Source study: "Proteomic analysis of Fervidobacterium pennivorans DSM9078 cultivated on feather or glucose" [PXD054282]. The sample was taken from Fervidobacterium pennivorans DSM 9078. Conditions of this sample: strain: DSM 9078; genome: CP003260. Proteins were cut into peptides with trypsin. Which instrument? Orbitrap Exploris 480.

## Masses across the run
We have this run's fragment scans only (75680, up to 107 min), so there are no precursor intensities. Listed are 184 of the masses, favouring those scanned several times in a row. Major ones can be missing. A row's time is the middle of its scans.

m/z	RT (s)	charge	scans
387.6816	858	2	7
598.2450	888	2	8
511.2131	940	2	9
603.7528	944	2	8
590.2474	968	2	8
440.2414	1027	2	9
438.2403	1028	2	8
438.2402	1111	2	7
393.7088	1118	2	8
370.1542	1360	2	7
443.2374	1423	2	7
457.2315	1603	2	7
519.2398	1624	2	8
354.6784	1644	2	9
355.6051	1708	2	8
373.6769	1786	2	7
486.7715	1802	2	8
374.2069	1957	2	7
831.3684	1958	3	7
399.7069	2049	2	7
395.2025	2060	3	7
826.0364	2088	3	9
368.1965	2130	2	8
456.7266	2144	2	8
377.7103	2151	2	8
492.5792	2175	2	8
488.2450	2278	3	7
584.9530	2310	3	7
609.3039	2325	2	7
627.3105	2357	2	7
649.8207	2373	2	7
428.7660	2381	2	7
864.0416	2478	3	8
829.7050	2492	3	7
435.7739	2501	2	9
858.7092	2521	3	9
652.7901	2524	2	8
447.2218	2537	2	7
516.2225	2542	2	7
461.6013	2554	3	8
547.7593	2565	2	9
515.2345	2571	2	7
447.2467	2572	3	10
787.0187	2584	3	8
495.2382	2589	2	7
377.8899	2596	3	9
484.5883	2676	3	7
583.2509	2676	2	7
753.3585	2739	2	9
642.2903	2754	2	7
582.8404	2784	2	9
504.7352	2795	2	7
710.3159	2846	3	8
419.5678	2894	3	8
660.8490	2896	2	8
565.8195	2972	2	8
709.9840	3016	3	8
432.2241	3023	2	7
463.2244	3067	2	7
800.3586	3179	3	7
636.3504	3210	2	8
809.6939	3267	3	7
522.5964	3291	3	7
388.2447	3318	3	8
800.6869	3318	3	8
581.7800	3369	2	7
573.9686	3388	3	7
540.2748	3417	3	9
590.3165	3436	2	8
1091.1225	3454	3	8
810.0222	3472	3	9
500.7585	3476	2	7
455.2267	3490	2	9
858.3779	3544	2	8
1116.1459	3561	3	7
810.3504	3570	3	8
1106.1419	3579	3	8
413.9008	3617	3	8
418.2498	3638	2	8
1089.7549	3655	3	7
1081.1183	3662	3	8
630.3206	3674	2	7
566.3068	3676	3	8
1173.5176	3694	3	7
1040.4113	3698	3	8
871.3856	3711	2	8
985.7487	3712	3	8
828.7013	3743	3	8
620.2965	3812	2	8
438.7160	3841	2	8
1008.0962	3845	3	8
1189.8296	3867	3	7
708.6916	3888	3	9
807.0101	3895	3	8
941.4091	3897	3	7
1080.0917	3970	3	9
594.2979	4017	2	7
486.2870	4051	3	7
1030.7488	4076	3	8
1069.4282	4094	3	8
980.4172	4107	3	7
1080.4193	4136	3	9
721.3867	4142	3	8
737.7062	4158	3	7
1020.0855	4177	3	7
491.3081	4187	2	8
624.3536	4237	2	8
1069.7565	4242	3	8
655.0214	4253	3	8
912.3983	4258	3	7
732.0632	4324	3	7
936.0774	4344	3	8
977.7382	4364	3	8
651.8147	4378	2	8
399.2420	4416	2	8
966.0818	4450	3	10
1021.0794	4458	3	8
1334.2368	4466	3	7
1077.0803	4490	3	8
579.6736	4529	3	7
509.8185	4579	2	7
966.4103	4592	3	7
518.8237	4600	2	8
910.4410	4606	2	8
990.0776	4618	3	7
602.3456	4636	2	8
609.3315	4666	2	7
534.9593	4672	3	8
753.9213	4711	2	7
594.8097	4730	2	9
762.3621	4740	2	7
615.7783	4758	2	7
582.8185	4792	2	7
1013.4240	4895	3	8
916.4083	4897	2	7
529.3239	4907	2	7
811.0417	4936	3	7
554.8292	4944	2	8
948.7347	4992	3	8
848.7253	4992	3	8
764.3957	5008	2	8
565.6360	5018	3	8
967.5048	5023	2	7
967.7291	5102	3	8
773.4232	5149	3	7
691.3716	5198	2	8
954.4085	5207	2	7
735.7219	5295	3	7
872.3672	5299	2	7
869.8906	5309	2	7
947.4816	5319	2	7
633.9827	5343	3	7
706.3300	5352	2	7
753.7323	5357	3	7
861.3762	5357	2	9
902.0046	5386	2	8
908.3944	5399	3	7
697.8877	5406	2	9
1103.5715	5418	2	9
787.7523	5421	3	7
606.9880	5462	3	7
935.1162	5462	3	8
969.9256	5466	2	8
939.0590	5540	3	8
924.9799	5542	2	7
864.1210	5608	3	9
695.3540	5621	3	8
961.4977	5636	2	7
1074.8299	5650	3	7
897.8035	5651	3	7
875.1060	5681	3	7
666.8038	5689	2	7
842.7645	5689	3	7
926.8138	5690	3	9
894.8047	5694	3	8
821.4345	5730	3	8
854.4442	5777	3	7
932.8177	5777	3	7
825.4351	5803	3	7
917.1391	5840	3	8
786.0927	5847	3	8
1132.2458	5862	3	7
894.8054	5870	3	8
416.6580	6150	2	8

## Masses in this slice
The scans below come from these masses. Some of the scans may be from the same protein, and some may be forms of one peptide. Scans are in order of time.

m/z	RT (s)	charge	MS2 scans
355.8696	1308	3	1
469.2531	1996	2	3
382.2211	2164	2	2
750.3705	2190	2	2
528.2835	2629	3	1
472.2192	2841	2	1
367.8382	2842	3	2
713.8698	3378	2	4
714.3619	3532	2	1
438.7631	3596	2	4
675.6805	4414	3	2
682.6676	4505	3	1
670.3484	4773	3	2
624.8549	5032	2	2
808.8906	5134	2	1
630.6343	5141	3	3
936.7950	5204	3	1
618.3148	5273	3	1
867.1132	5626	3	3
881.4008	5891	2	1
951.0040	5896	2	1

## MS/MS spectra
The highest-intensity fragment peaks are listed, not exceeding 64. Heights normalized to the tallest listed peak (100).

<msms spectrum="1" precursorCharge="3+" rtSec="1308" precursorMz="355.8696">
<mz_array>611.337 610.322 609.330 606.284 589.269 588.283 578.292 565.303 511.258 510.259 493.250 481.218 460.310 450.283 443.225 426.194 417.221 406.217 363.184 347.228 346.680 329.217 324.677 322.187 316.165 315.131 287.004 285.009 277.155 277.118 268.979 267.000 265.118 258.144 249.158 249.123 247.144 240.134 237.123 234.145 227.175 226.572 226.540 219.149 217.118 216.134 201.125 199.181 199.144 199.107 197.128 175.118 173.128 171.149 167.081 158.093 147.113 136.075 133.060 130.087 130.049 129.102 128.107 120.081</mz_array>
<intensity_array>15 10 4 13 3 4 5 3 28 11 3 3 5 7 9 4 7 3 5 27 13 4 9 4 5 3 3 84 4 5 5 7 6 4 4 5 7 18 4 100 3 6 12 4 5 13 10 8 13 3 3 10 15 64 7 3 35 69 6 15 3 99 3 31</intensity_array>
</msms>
Assignments:
147.113: y1 +K
234.145: y2 +S
347.228: y3 +I
460.310: y4 +L
443.225: b4
606.284: b5 +Y
129.102: y1-H2O
130.087: y1-NH3
216.134: y2-H2O
217.118: y2-NH3
329.217: y3-H2O
240.134: b2-NH3
120.081: b2-H2O^2
426.194: b4-NH3
588.283: b5-H2O
578.292: a5
315.131: internal-QGE
136.075: immonium Y
Sequences that fit:
1. KQGEYLISK (99%)
From: Peptidase family protein (Ferpe_1936, H9UEP2)

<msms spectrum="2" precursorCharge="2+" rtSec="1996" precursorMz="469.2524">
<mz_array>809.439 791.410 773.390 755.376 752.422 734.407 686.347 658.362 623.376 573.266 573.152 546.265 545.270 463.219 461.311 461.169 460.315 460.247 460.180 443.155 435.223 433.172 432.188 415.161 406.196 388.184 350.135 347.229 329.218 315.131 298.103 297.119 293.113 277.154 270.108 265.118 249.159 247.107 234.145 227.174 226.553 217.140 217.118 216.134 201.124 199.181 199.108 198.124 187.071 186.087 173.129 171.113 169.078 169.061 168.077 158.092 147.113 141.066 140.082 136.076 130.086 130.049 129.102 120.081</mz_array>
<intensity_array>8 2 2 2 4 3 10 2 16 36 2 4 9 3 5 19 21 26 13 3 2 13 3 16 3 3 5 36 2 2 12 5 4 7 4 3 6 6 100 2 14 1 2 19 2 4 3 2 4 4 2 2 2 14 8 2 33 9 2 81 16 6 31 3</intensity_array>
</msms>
Relative to scan 1, the neutral mass is about 128.10 Da lighter. Shared peaks include that scan's y1, y2, y3 and y4. Moved by the same mass: that scan's b4 to 315.131 (b3 here).
Assignments:
147.113: y1 +K
234.145: y2 +S
347.229: y3 +I
460.315: y4 +L
623.376: y5 +Y
752.422: y6 +E
809.439: y7 +G
186.087: b2 +QG
315.131: b3 +E
129.102: y1-H2O
130.086: y1-NH3
216.134: y2-H2O
217.118: y2-NH3
329.218: y3-H2O
734.407: y6-H2O
168.077: b2-H2O
169.061: b2-NH3
297.119: b3-H2O
298.103: b3-NH3
460.180: b4-H2O
461.169: b4-NH3
573.266: b5-H2O
686.347: b6-H2O
158.092: a2
460.247: prec-H2O^2
173.129: internal-IS-CO
187.071: internal-GE
199.181: internal-LI-CO
201.124: internal-IS
227.174: internal-LI
249.159: internal-YL-CO
265.118: internal-EY-CO
277.154: internal-YL
293.113: internal-EY
350.135: internal-GEY
388.184: internal-EYL-H2O
406.196: internal-EYL
463.219: internal-GEYL
136.076: immonium Y
Sequences that fit:
1. QGEYLISK (99%)
From: Peptidase family protein (Ferpe_1936, H9UEP2)

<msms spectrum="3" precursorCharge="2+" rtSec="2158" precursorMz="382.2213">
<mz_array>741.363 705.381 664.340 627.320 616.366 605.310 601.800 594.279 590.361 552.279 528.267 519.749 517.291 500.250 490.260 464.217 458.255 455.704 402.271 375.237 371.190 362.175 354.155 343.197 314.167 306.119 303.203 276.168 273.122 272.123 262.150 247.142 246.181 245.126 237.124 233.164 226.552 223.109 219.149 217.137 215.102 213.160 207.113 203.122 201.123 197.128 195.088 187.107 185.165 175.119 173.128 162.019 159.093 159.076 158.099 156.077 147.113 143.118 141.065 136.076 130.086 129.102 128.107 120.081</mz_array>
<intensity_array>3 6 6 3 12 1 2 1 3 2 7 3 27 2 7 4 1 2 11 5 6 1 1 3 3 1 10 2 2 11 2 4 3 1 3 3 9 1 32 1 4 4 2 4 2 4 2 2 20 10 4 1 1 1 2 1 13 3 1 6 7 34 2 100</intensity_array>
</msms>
Assignments:
147.113: y1 +K
246.181: y2 +V
303.203: y3 +G
402.271: y4 +V
517.291: y5 +D
616.366: y6 +V
247.142: b2 +FV
362.175: b3 +D
129.102: y1-H2O
130.086: y1-NH3
500.250: b5-H2O
219.149: a2
187.107: internal-VD-CO
215.102: internal-VD
272.123: internal-DVG
371.190: internal-VDVG
120.081: immonium F
Sequences that fit:
1. FVDVGVK (99%)
From: Peptidase family protein (Ferpe_1936, H9UEP2)

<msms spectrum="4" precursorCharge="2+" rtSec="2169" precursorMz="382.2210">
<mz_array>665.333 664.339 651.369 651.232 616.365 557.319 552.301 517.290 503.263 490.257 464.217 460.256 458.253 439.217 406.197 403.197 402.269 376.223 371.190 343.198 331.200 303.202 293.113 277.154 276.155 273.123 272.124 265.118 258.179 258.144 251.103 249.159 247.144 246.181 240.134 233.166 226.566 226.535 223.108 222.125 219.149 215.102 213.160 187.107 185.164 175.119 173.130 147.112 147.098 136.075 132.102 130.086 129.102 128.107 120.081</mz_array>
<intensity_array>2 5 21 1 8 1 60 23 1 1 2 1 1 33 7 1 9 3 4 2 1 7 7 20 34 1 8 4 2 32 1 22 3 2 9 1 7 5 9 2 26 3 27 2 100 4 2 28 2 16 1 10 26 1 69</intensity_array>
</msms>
Same precursor as scan 3 and at about the same time. Shared peaks include that scan's b2, y1, y2, y3, y4 and y6.
Assignments:
147.112: y1 +K
246.181: y2 +V
303.202: y3 +G
402.269: y4 +V
616.365: y6 +VD
247.144: b2 +FV
129.102: y1-H2O
130.086: y1-NH3
219.149: a2
272.124: internal-DVG
371.190: internal-VDVG
120.081: immonium F
Sequences that fit:
1. FVDVGVK (90%)
From: Peptidase family protein (Ferpe_1936, H9UEP2)

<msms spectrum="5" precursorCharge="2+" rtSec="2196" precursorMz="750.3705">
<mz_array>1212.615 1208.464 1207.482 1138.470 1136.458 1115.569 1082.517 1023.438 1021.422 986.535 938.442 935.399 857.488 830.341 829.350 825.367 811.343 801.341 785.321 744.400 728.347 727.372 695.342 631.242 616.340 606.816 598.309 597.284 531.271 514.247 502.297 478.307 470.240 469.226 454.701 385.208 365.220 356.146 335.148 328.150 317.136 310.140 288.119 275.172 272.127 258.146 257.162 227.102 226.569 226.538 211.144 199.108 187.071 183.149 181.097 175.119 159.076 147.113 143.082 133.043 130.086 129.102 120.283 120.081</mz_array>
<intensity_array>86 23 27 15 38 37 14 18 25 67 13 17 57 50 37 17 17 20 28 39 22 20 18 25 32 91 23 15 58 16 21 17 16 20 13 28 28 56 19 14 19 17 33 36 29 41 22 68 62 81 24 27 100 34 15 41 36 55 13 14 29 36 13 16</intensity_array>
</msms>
Assignments:
147.113: y1 +K
275.172: y2 +Q
502.297: y4 +NI
616.340: y5 +N
744.400: y6 +Q
857.488: y7 +L
986.535: y8 +E
1115.569: y9 +E
1212.615: y10 +P
606.816: y10^2
187.071: b2 +GE
288.119: b3 +T
129.102: y1-H2O
130.086: y1-NH3
257.162: y2-H2O
258.146: y2-NH3
727.372: y6-NH3
159.076: a2
310.140: internal-ETP-H2O
328.150: internal-ETP
356.146: internal-PEE
597.284: internal-PEELQ
Sequences that fit:
1. GETPEELQNNIQK (99%)
From: Peptidase family protein (Ferpe_1936, H9UEP2)

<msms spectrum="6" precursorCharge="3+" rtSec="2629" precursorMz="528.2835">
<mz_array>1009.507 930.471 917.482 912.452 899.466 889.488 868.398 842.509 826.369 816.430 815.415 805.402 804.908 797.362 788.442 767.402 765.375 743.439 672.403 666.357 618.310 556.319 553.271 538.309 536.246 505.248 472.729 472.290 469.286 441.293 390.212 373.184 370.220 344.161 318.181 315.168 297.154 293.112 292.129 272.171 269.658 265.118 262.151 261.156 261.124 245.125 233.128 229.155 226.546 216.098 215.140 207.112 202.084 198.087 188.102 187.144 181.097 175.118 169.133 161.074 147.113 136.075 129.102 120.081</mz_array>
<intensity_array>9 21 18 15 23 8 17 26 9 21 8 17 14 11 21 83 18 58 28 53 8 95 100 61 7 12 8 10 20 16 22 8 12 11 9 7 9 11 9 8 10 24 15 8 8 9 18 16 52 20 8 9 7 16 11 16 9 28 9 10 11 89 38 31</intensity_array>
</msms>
Assignments:
175.118: y1 +R
262.151: y2 +S
390.212: y3 +Q
553.271: y4 +Y
666.357: y5 +I
767.402: y6 +T
930.471: y7 +Y
370.220: b4
469.286: b5 +V
556.319: b6 +S
816.430: b8 +PY
917.482: b9 +T
245.125: y2-NH3
373.184: y3-NH3
536.246: y4-NH3
912.452: y7-H2O
1009.507: y8-H2O
120.081: b2-NH3^2
538.309: b6-H2O
269.658: b6-H2O^2
318.181: b7-H2O^2
899.466: b9-H2O
441.293: a5
788.442: a8
889.488: a9
187.144: internal-TI-CO
188.102: internal-QS-CO
198.087: internal-QS-H2O
215.140: internal-TI
216.098: internal-QS
233.128: internal-PY-CO
261.124: internal-PY
265.118: internal-YT
292.129: internal-YQ
136.075: immonium Y
Sequences that fit:
1. RVGGVSPYTIYQSR (99%)
From: Peptidase family protein (Ferpe_1936, H9UEP2)

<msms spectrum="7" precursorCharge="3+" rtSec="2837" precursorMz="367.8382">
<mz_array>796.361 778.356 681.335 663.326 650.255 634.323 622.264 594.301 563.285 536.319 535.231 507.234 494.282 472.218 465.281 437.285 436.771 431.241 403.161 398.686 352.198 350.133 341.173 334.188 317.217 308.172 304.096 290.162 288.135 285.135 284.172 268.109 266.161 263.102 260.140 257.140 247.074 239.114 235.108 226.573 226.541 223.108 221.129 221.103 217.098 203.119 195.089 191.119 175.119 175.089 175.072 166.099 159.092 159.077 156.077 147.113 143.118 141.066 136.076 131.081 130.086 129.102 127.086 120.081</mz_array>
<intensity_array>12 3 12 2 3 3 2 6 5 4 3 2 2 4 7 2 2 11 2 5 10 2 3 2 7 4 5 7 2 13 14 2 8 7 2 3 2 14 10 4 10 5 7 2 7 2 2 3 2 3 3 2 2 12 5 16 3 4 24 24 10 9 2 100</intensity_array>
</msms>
Assignments:
147.113: y1 +K
284.172: y2 +H
431.241: y3 +F
594.301: y4 +Y
681.335: y5 +S
341.173: y5^2
796.361: y6 +D
398.686: y6^2
472.218: y7^2 +F
159.077: b2 +GT
129.102: y1-H2O
130.086: y1-NH3
266.161: y2-H2O
663.326: y5-H2O
778.356: y6-H2O
141.066: b2-H2O
288.135: b3-H2O
403.161: b4-H2O
131.081: a2
235.108: internal-FD-CO
257.140: internal-FH-CO
263.102: internal-FD
285.135: internal-FH
350.133: internal-FDS
535.231: internal-SYFH
120.081: immonium F
136.076: immonium Y
Sequences that fit:
1. GTFDSYFHK (99%)
From: Peptidase family protein (Ferpe_1936, H9UEP2)

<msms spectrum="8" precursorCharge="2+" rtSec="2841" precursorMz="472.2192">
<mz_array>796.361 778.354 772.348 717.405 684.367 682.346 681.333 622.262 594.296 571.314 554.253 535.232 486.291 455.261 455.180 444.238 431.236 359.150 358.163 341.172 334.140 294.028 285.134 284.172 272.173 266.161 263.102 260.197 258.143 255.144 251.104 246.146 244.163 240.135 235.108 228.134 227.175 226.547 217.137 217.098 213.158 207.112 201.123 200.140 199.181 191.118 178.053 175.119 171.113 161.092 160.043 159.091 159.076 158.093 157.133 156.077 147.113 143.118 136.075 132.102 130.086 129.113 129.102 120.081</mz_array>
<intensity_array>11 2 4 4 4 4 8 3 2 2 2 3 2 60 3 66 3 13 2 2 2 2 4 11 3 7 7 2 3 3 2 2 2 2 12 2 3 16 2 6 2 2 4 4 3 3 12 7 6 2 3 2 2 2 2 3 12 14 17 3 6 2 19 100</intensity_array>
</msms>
Against scan 7, the neutral mass is about 158.07 Da lighter. Shared peaks include scan 7's y1, y2, y3, y4, y5, y5^2 and y6.
Assignments:
147.113: y1 +K
284.172: y2 +H
431.236: y3 +F
594.296: y4 +Y
681.333: y5 +S
341.172: y5^2
796.361: y6 +D
263.102: b2 +FD
129.102: y1-H2O
130.086: y1-NH3
266.161: y2-H2O
778.354: y6-H2O
235.108: a2
535.232: internal-SYFH
120.081: immonium F
136.075: immonium Y
Sequences that fit:
1. FDSYFHK (99%)
From: Peptidase family protein (Ferpe_1936, H9UEP2)

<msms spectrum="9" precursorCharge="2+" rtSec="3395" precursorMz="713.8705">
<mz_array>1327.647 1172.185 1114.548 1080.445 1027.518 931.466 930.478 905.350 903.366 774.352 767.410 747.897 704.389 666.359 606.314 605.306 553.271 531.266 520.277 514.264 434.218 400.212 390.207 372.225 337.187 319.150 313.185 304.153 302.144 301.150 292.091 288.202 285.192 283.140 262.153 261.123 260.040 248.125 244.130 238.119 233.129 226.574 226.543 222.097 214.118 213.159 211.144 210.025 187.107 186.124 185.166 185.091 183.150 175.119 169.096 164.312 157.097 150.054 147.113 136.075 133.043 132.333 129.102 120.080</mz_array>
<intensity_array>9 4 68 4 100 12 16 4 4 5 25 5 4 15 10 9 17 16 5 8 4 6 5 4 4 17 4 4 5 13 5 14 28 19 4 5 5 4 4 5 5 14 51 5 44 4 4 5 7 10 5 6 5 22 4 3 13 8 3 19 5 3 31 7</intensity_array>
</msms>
Compared with scan 6, the neutral mass is about 156.10 Da lighter. Shared peaks include scan 6's y1, y2, y3, y4, y5, y6 and y7. Shifted by that mass: that scan's b4 to 214.118 (b3 here), b5 to 313.185 (b4 here), b6 to 400.212 (b5 here).
Assignments:
175.119: y1 +R
262.153: y2 +S
390.207: y3 +Q
553.271: y4 +Y
666.359: y5 +I
767.410: y6 +T
930.478: y7 +Y
1027.518: y8 +P
514.264: y8^2
1114.548: y9 +S
1327.647: y12 +GGV
157.097: b2 +VG
214.118: b3 +G
313.185: b4 +V
400.212: b5 +S
129.102: a2
186.124: a3
285.192: a4
372.225: a5
169.096: internal-VS-H2O
185.091: internal-SP
187.107: internal-VS
233.129: internal-PY-CO
244.130: internal-GVS
261.123: internal-PY
301.150: internal-GGVS
136.075: immonium Y
Sequences that fit:
1. VGGVSPYTIYQSR (99%)
From: Peptidase family protein (Ferpe_1936, H9UEP2)

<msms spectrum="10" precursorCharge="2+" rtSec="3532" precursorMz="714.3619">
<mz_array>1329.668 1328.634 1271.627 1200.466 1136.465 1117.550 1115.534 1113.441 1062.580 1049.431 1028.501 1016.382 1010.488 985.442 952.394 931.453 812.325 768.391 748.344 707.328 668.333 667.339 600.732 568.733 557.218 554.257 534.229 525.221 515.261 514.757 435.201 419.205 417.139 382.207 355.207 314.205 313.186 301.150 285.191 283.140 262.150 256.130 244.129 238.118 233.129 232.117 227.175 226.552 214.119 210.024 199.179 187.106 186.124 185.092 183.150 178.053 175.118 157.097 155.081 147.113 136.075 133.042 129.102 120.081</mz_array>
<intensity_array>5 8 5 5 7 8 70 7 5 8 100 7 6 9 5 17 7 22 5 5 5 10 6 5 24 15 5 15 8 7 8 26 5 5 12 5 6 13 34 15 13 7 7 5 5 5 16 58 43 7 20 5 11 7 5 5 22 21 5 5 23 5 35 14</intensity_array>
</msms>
Relative to scan 9, this peptide measures about 0.98 Da heavier. The peaks in common include that scan's b2, b3, b4, y1 and y2. Shifted by that mass: that scan's y4 to 554.257, y5 to 667.339, y6 to 768.391, y7 to 931.453, y8 to 1028.501.
Assignments:
175.118: y1 +R
262.150: y2 +S
554.257: y4 +YQ[Deamidated]
667.339: y5 +I
768.391: y6 +T
931.453: y7 +Y
1028.501: y8 +P
514.757: y8^2
1115.534: y9 +S
1271.627: y11 +GV
1328.634: y12 +G
157.097: b2 +VG
214.119: b3 +G
313.186: b4 +V
1010.488: y8-H2O
382.207: b5-H2O
129.102: a2
186.124: a3
285.191: a4
185.092: internal-SP
187.106: internal-VS
244.129: internal-GVS
301.150: internal-GGVS
136.075: immonium Y
515.261: y8^2+i
Sequences that fit:
1. VGGVSPYTIYQ[Deamidated]SR (98%)
From: Peptidase family protein (Ferpe_1936, H9UEP2)

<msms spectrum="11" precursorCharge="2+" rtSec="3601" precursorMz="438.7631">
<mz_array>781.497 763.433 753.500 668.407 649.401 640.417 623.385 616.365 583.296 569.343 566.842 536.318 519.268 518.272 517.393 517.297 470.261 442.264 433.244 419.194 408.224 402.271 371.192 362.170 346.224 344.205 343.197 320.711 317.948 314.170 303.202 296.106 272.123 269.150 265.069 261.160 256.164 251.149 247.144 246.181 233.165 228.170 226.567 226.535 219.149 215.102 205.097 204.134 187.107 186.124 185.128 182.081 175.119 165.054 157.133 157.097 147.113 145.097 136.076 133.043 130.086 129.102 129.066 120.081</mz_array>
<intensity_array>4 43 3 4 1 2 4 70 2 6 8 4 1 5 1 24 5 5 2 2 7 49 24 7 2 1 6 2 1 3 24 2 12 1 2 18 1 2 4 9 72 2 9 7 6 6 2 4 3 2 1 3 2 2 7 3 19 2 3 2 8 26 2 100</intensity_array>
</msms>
Compared with scan 3, the neutral mass is about 113.08 Da heavier. Recurring here: scan 3's y1, y2, y3, y4, y5 and y6.
Assignments:
147.113: y1 +K
246.181: y2 +V
303.202: y3 +G
402.271: y4 +V
517.297: y5 +D
616.365: y6 +V
763.433: y7 +F
261.160: b2 +LF
129.102: y1-H2O
130.086: y1-NH3
228.170: y2-H2O
233.165: a2
157.097: internal-VG
187.107: internal-VD-CO
215.102: internal-VD
219.149: internal-FV-CO
247.144: internal-FV
256.164: internal-VGV
272.123: internal-DVG
314.170: internal-VDV
362.170: internal-FVD
371.192: internal-VDVG
120.081: immonium F
Sequences that fit:
1. LFVDVGVK (99%)
From: Peptidase family protein (Ferpe_1936, H9UEP2)

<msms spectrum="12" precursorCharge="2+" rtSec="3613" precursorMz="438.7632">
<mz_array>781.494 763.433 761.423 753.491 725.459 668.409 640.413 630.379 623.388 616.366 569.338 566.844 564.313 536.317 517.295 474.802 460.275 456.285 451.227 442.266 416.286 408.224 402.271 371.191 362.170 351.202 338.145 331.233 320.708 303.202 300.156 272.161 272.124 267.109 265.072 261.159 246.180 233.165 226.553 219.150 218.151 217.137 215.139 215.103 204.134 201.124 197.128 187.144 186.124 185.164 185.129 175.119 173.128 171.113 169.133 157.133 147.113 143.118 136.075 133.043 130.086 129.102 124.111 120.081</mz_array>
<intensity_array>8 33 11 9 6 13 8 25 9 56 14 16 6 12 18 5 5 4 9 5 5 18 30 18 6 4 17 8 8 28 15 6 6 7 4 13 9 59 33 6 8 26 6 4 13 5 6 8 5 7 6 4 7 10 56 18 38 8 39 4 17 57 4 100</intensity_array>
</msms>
Same precursor as scan 11 and at about the same time. Recurring here: scan 11's b2, y1, y2, y3, y4, y5, y6 and y7.
Assignments:
147.113: y1 +K
246.180: y2 +V
303.202: y3 +G
402.271: y4 +V
517.295: y5 +D
616.366: y6 +V
763.433: y7 +F
261.159: b2 +LF
129.102: y1-H2O
130.086: y1-NH3
233.165: a2
272.124: internal-DVG
362.170: internal-FVD
371.191: internal-VDVG
120.081: immonium F
Sequences that fit:
1. LFVDVGVK (99%)
From: Peptidase family protein (Ferpe_1936, H9UEP2)
Probable co-eluting peptide: LMGIELAK, 2+, precursor 437.76. Ions: y2 218.151, y3 331.233, y4 460.275, y6 630.379, y7 761.423

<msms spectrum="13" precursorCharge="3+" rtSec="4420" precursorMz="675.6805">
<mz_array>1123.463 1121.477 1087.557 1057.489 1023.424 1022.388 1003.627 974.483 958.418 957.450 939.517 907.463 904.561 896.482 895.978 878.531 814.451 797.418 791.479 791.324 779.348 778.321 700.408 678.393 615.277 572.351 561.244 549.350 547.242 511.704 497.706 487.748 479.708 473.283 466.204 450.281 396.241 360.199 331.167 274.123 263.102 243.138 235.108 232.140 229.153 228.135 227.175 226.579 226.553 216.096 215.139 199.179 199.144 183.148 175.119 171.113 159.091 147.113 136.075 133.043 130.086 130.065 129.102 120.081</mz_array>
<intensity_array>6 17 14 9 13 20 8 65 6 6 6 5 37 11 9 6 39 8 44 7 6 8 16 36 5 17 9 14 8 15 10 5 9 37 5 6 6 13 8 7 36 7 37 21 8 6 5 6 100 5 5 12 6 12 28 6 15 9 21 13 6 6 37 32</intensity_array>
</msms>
Assignments:
175.119: y1 +R
450.281: y3 +FK
549.350: y4 +V
678.393: y5 +E
791.479: y6 +I
396.241: y6^2
904.561: y7 +I
1003.627: y8 +V
895.978: y15^2
791.324: b7
1022.388: b9 +C[Carbamidomethyl]A
511.704: b9^2
1121.477: b10 +V
561.244: b10^2
120.081: immonium F
133.043: immonium C(cam)
896.482: y15^2+i
Sequences that fit:
1. SM[Oxidation]DDRIGC[Carbamidomethyl]AVIIEVFKR (99%)
From: Peptidase family protein (Ferpe_1936, H9UEP2)

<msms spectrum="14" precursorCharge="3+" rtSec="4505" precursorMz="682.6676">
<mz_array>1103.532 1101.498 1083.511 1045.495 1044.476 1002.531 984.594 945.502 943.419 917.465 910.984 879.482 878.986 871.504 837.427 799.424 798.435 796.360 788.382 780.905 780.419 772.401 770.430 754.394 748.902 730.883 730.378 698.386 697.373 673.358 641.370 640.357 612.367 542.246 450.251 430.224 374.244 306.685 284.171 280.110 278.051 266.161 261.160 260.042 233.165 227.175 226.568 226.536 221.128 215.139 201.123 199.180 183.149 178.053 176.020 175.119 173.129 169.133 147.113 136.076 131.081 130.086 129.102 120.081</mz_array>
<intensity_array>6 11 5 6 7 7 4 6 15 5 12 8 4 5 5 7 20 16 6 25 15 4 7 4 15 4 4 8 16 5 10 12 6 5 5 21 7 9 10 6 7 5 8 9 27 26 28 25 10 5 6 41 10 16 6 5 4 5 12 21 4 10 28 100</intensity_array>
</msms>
Compared with scan 7, the neutral mass is about 944.49 Da heavier. Recurring here: that scan's y1, y2 and y6.
Assignments:
147.113: y1 +K
284.171: y2 +H
796.360: y6
943.419: y7 +F
1044.476: y8 +T
1101.498: y9 +G
430.224: b3 +RLC[Carbamidomethyl]
640.357: b5 +PI
697.373: b6 +G
798.435: b7 +T
945.502: b8 +F
1002.531: b9 +G
129.102: y1-H2O
130.086: y1-NH3
266.161: y2-H2O
542.246: y9-H2O^2
780.419: b7-H2O
612.367: a5
770.430: a7
120.081: immonium F
136.076: immonium Y
Sequences that fit:
1. RLC[Carbamidomethyl]PIGTFGTFDSYFHK (99%)
From: Peptidase family protein (Ferpe_1936, H9UEP2)

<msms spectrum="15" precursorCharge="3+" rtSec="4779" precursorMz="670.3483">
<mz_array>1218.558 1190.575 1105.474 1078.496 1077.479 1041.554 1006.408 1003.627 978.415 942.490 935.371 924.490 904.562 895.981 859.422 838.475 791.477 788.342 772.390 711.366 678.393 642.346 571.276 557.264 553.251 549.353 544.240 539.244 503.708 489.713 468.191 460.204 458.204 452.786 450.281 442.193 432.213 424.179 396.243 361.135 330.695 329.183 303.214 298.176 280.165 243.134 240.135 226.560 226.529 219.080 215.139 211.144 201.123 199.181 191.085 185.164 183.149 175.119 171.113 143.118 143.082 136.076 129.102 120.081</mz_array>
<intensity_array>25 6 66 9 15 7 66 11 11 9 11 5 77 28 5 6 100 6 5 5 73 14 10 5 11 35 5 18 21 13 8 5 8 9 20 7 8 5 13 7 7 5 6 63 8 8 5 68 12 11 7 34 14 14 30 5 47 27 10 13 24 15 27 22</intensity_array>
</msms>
Compared with scan 13, the neutral mass is about 16.00 Da lighter. Recurring here: that scan's y3, y4, y5, y6, y6^2, y7, y8 and y15^2. Shifted by that mass, divided by the ion's charge: that scan's b9 to 1006.408, b9^2 to 503.708, b10 to 1105.474.
Assignments:
175.119: y1 +R
303.214: y2 +K
450.281: y3 +F
549.353: y4 +V
678.393: y5 +E
791.477: y6 +I
396.243: y6^2
904.562: y7 +I
452.786: y7^2
1003.627: y8 +V
838.475: y14^2
895.981: y15^2 +D
219.080: b2 +SM
935.371: b8
468.191: b8^2
1006.408: b9 +A
503.708: b9^2
1105.474: b10 +V
1218.558: b11 +I
330.695: y5-H2O^2
544.240: b10-H2O^2
191.085: a2
978.415: a9
1077.479: a10
143.118: internal-IG-CO
171.113: internal-IG
215.139: internal-IE-CO
243.134: internal-IE
120.081: immonium F
Sequences that fit:
1. SMDDRIGC[Carbamidomethyl]AVIIEVFKR (99%)
From: Peptidase family protein (Ferpe_1936, H9UEP2)

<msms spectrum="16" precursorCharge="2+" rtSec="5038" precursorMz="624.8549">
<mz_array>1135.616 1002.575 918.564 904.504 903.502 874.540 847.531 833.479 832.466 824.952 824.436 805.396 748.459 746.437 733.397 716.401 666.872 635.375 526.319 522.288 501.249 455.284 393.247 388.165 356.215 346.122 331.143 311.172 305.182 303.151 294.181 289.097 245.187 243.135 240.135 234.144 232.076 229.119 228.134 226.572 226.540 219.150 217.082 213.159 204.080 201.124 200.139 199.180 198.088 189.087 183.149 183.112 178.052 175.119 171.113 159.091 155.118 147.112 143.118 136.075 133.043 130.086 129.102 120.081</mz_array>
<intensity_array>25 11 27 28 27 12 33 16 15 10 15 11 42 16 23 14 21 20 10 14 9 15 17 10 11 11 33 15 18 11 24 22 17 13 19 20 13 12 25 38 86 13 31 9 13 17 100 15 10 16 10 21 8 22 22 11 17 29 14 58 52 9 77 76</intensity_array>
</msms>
Assignments:
147.112: y1 +K
294.181: y2 +F
393.247: y3 +V
522.288: y4 +E
635.375: y5 +I
748.459: y6 +I
847.531: y7 +V
918.564: y8 +A
1135.616: y10 +GC[Carbamidomethyl]
171.113: b2 +IG
331.143: b3 +C[Carbamidomethyl]
501.249: b5 +AV
129.102: y1-H2O
130.086: y1-NH3
143.118: a2
303.151: a3
289.097: internal-GC[Carbamidomethyl]A
356.215: internal-IIE
388.165: internal-GC[Carbamidomethyl]AV
455.284: internal-VIIE
120.081: immonium F
133.043: immonium C(cam)
Sequences that fit:
1. IGC[Carbamidomethyl]AVIIEVFK (99%)
From: Peptidase family protein (Ferpe_1936, H9UEP2)

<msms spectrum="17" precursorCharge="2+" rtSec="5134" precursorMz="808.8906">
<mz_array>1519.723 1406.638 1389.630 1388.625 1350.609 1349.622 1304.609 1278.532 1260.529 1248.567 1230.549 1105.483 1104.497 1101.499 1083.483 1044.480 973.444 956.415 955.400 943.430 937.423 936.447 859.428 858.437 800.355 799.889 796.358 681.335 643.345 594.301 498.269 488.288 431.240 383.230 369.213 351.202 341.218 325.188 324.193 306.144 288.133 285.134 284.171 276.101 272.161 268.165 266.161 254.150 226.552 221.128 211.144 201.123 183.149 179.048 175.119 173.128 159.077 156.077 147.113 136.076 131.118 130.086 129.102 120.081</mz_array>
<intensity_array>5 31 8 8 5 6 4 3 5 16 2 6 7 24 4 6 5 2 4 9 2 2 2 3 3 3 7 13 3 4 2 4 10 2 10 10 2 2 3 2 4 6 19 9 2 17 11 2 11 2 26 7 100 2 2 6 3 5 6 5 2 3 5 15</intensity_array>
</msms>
Relative to scan 14, the neutral mass is about 429.21 Da lighter. Shared peaks include that scan's y1, y2, y6, y7, y8 and y9. Shifted by that mass: scan 14's b5 to 211.144 (b2 here), b6 to 268.165 (b3 here), b7 to 369.213 (b4 here).
Assignments:
147.113: y1 +K
284.171: y2 +H
431.240: y3 +F
594.301: y4 +Y
681.335: y5 +S
796.358: y6 +D
943.430: y7 +F
1044.480: y8 +T
1101.499: y9 +G
1248.567: y10 +F
1349.622: y11 +T
1406.638: y12 +G
1519.723: y13 +I
211.144: b2 +PI
268.165: b3 +G
369.213: b4 +T
936.447: b9
129.102: y1-H2O
130.086: y1-NH3
266.161: y2-H2O
1083.483: y9-H2O
1230.549: y10-H2O
1388.625: y12-H2O
351.202: b4-H2O
498.269: b5-H2O
183.149: a2
341.218: a4
799.889: prec-H2O^2
159.077: internal-GT
254.150: internal-IGT-H2O
272.161: internal-IGT
285.134: internal-FH
288.133: internal-GTF-H2O
306.144: internal-GTF
120.081: immonium F
136.076: immonium Y
1389.630: y12-H2O+i
Sequences that fit:
1. PIGTFGTFDSYFHK (99%)
From: Peptidase family protein (Ferpe_1936, H9UEP2)

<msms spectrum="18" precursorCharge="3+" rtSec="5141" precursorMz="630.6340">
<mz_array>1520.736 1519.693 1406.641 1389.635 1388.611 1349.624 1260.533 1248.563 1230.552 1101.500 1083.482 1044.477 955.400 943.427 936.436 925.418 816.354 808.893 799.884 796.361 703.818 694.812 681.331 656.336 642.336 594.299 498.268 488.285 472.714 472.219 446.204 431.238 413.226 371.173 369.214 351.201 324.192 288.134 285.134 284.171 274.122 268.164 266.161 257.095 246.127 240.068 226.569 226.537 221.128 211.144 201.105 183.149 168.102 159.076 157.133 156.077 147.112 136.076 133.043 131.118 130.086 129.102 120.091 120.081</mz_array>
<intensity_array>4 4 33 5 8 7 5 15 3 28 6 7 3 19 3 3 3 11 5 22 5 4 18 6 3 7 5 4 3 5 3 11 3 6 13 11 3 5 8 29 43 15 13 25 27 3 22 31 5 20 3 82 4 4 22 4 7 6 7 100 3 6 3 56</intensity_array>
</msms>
Assignments:
147.112: y1 +K
284.171: y2 +H
431.238: y3 +F
594.299: y4 +Y
681.331: y5 +S
796.361: y6 +D
943.427: y7 +F
472.219: y7^2
1044.477: y8 +T
1101.500: y9 +G
1248.563: y10 +F
1349.624: y11 +T
1406.641: y12 +G
703.818: y12^2
808.893: y14^2 +PI
274.122: b2 +LC[Carbamidomethyl]
371.173: b3 +P
642.336: b6 +IGT
129.102: y1-H2O
130.086: y1-NH3
266.161: y2-H2O
413.226: y3-H2O
925.418: y7-H2O
1083.482: y9-H2O
1230.552: y10-H2O
1388.611: y12-H2O
694.812: y12-H2O^2
799.884: y14-H2O^2
246.127: a2
159.076: internal-GT
183.149: internal-PI-CO
211.144: internal-PI
268.164: internal-PIG
285.134: internal-FH
369.214: internal-PIGT
120.081: immonium F
133.043: immonium C(cam)
136.076: immonium Y
Sequences that fit:
1. LC[Carbamidomethyl]PIGTFGTFDSYFHK (50%)
2. IC[Carbamidomethyl]PIGTFGTFDSYFHK (50%)
From: Peptidase family protein (Ferpe_1936, H9UEP2)

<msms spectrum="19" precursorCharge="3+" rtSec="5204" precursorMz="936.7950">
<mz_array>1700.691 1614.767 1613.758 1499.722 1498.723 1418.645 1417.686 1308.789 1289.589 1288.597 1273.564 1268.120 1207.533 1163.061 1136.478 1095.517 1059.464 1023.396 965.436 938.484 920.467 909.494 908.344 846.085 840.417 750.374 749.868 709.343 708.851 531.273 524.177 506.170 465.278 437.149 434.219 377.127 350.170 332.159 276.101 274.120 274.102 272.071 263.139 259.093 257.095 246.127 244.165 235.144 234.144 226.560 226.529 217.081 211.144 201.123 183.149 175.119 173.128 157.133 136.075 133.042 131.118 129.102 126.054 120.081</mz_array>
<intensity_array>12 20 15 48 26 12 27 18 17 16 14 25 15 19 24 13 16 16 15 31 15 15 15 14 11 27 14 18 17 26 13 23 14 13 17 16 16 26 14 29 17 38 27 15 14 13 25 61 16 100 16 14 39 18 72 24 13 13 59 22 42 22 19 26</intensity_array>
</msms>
Assignments:
234.144: y2 +SK
1163.061: y20^2
1268.120: y22^2 +PI
274.120: b2 +LC[Carbamidomethyl]
129.102: y1-H2O
920.467: y8-NH3
246.127: a2
120.081: immonium F
133.042: immonium C(cam)
136.075: immonium Y
Sequences that fit:
1. LC[Carbamidomethyl]PIGTFGTFDSYFHKQGEYLISK (30%)
2. IC[Carbamidomethyl]PIGTFGTFDSYFHKQGEYLISK (30%)
From: Peptidase family protein (Ferpe_1936, H9UEP2), if the peptide is right

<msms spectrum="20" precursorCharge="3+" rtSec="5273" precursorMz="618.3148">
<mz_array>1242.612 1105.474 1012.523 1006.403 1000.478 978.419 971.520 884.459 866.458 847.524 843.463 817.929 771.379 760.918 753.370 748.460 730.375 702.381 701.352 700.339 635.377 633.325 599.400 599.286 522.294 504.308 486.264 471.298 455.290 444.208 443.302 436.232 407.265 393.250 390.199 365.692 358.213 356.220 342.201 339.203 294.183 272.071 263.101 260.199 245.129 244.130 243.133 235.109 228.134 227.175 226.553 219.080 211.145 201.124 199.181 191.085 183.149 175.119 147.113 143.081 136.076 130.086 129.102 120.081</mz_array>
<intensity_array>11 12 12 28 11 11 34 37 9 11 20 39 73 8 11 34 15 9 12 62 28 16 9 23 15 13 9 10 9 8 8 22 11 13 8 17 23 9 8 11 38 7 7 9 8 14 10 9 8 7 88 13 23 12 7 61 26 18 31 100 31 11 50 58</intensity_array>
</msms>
Against scan 15, the neutral mass is about 156.10 Da lighter. Recurring here: that scan's b2, b9 and b10. Moved by the same mass: scan 15's y2 to 147.113 (y1 here), y3 to 294.183 (y2 here), y4 to 393.250 (y3 here), y5 to 522.294 (y4 here), y6 to 635.377 (y5 here).
Assignments:
147.113: y1 +K
294.183: y2 +F
393.250: y3 +V
522.294: y4 +E
635.377: y5 +I
748.460: y6 +I
847.524: y7 +V
817.929: y14^2
219.080: b2 +SM
1006.403: b9
1105.474: b10 +V
129.102: y1-H2O
130.086: y1-NH3
771.379: b14-H2O^2
191.085: a2
978.419: a9
342.201: internal-IEV
356.220: internal-IIE
120.081: immonium F
Sequences that fit:
1. SMDDRIGC[Carbamidomethyl]AVIIEVFK (99%)
From: Peptidase family protein (Ferpe_1936, H9UEP2)
Probable co-eluting peptide: LKDFEPLQIATYFNR, 3+, precursor 619.00. Ions: y1 175.119, y3 436.232, b5 633.325, y5 700.339, b6 730.375, b7 843.463, y7 884.459, b8 971.520, y8 1012.523

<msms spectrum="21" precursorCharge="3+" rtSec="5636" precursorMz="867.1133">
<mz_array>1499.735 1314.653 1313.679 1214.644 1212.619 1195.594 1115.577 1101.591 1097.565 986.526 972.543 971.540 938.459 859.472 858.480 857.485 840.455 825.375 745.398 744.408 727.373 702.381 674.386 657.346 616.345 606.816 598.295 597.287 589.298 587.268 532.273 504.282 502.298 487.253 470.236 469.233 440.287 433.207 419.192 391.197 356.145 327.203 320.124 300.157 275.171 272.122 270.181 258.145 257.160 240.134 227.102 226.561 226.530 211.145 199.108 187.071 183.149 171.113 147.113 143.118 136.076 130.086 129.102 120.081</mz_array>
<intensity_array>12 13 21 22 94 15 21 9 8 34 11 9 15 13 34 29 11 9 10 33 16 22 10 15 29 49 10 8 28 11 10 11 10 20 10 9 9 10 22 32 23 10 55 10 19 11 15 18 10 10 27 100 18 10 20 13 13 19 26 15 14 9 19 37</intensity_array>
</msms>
Relative to scan 5, the neutral mass is about 1099.59 Da heavier. Recurring here: scan 5's y4, y5, y6, y7, y8, y9, y10 and y10^2.
Assignments:
147.113: y1 +K
275.171: y2 +Q
502.298: y4 +NI
616.345: y5 +N
744.408: y6 +Q
857.485: y7 +L
986.526: y8 +E
1115.577: y9 +E
1212.619: y10 +P
606.816: y10^2
1313.679: y11 +T
657.346: y11^2
1499.735: y13 +GE
320.124: b3 +FGD
419.192: b4 +V
532.273: b5 +I
589.298: b6 +G
702.381: b7 +I
858.480: b9 +VG
129.102: y1-H2O
130.086: y1-NH3
257.160: y2-H2O
258.145: y2-NH3
300.157: y5-NH3^2
727.373: y6-NH3
1097.565: y9-H2O
1195.594: y10-NH3
598.295: y10-NH3^2
840.455: b9-H2O
391.197: a4
504.282: a5
674.386: a7
143.118: internal-IG-CO
171.113: internal-IG
187.071: internal-EG
199.108: internal-TP
227.102: internal-PE
270.181: internal-VIG
272.122: internal-GDV
327.203: internal-GIVG
356.145: internal-PEE
469.233: internal-PEEL
470.236: internal-LQNN
597.287: internal-PEELQ
120.081: immonium F
Sequences that fit:
1. FGDVIGIVGIEGETPEELQNNIQK (99%)
From: Peptidase family protein (Ferpe_1936, H9UEP2)

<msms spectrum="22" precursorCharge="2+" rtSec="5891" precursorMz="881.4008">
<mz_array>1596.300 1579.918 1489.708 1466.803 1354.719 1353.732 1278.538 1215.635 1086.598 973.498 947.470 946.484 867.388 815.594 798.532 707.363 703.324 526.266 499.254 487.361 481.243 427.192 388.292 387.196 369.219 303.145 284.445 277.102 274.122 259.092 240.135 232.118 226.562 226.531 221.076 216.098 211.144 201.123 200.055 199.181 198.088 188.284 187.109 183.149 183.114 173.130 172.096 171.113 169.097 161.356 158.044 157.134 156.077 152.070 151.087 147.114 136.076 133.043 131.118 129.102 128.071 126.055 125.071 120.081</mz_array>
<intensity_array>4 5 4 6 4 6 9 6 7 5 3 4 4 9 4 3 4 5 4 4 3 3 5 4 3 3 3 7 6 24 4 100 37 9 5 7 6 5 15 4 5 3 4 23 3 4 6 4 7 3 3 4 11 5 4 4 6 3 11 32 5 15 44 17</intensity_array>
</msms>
Assignments:
156.077: y1 +H
303.145: y2 +F
1278.538: y11
274.122: b2 +LC[Carbamidomethyl]
947.470: b9
120.081: immonium F
133.043: immonium C(cam)
136.076: immonium Y
Sequences that fit:
1. LC[Carbamidomethyl]PIGTFGTFDSYFH (25%)
2. IC[Carbamidomethyl]PIGTFGTFDSYFH (25%)
From: Peptidase family protein (Ferpe_1936, H9UEP2), if the peptide is right

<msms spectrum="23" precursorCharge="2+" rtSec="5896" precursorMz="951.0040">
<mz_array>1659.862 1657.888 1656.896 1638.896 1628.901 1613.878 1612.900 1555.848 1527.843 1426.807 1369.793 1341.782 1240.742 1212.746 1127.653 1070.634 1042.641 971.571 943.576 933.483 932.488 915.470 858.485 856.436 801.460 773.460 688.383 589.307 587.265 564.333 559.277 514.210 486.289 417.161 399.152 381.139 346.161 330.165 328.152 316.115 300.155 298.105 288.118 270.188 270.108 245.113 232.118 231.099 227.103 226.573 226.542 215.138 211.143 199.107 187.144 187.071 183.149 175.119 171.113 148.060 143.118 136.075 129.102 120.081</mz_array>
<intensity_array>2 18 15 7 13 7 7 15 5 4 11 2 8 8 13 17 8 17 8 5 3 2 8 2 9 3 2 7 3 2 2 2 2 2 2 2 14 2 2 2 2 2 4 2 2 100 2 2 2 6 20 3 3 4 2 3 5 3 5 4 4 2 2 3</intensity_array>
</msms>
Assignments:
148.060: y1 +E
245.113: y2 +P
346.161: y3 +T
270.188: b2 +LR
589.307: b5 +FGD
688.383: b6 +V
801.460: b7 +I
858.485: b8 +G
971.571: b9 +I
486.289: b9^2
1070.634: b10 +V
1127.653: b11 +G
564.333: b11^2
1240.742: b12 +I
1369.793: b13 +E
1426.807: b14 +G
1555.848: b15 +E
1656.896: b16 +T
227.103: y2-H2O
328.152: y3-H2O
514.210: y5-H2O
1638.896: b16-H2O
943.576: a9
1042.641: a10
1212.746: a12
1341.782: a13
1628.901: a16
143.118: internal-IG-CO
171.113: internal-IG
187.071: internal-EG
199.107: internal-TP
231.099: internal-ET
270.108: internal-GET-H2O
288.118: internal-GET
298.105: internal-EGE-H2O
300.155: internal-GIE
316.115: internal-EGE
417.161: internal-EGET
120.081: immonium F
1657.888: b16+i
Sequences that fit:
1. LRFGDVIGIVGIEGETPE (99%)
From: Peptidase family protein (Ferpe_1936, H9UEP2)

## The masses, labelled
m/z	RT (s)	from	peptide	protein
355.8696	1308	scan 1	KQGEYLISK	Peptidase family protein (H9UEP2)
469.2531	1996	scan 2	QGEYLISK	Peptidase family protein (H9UEP2)
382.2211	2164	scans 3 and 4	FVDVGVK	Peptidase family protein (H9UEP2)
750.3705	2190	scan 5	GETPEELQNNIQK	Peptidase family protein (H9UEP2)
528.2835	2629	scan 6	RVGGVSPYTIYQSR	Peptidase family protein (H9UEP2)
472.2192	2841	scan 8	FDSYFHK	Peptidase family protein (H9UEP2)
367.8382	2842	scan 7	GTFDSYFHK	Peptidase family protein (H9UEP2)
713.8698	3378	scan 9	VGGVSPYTIYQSR	Peptidase family protein (H9UEP2)
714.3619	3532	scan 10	VGGVSPYTIYQ[Deamidated]SR	Peptidase family protein (H9UEP2)
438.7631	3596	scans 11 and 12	LFVDVGVK	Peptidase family protein (H9UEP2)
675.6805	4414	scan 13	SM[Oxidation]DDRIGC[Carbamidomethyl]AVIIEVFKR	Peptidase family protein (H9UEP2)
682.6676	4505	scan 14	RLC[Carbamidomethyl]PIGTFGTFDSYFHK	Peptidase family protein (H9UEP2)
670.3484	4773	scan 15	SMDDRIGC[Carbamidomethyl]AVIIEVFKR	Peptidase family protein (H9UEP2)
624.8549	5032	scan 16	IGC[Carbamidomethyl]AVIIEVFK	Peptidase family protein (H9UEP2)
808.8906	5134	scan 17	PIGTFGTFDSYFHK	Peptidase family protein (H9UEP2)
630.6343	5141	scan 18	LC[Carbamidomethyl]PIGTFGTFDSYFHK (I or L uncertain)	Peptidase family protein (H9UEP2)
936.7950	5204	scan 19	LC[Carbamidomethyl]PIGTFGTFDSYFHKQGEYLISK (only a guess)	Peptidase family protein (H9UEP2), if the peptide is right
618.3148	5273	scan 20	SMDDRIGC[Carbamidomethyl]AVIIEVFK	Peptidase family protein (H9UEP2)
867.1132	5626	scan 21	FGDVIGIVGIEGETPEELQNNIQK	Peptidase family protein (H9UEP2)
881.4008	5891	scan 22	LC[Carbamidomethyl]PIGTFGTFDSYFH (only a guess)	Peptidase family protein (H9UEP2), if the peptide is right
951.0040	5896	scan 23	LRFGDVIGIVGIEGETPE	Peptidase family protein (H9UEP2)

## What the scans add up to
- Scans 1, 2, 3, 4, 5, 6, 7, 8, 9, 10, 11, 12, 13, 14, 15, 16, 17, 18, 20, 21 and 23: 17 peptides of Peptidase family protein (Ferpe_1936, H9UEP2). These scans cover residues 83-122, 128-135 and 142-183 of its 335 residues. Scans 19 and 22 may belong here too.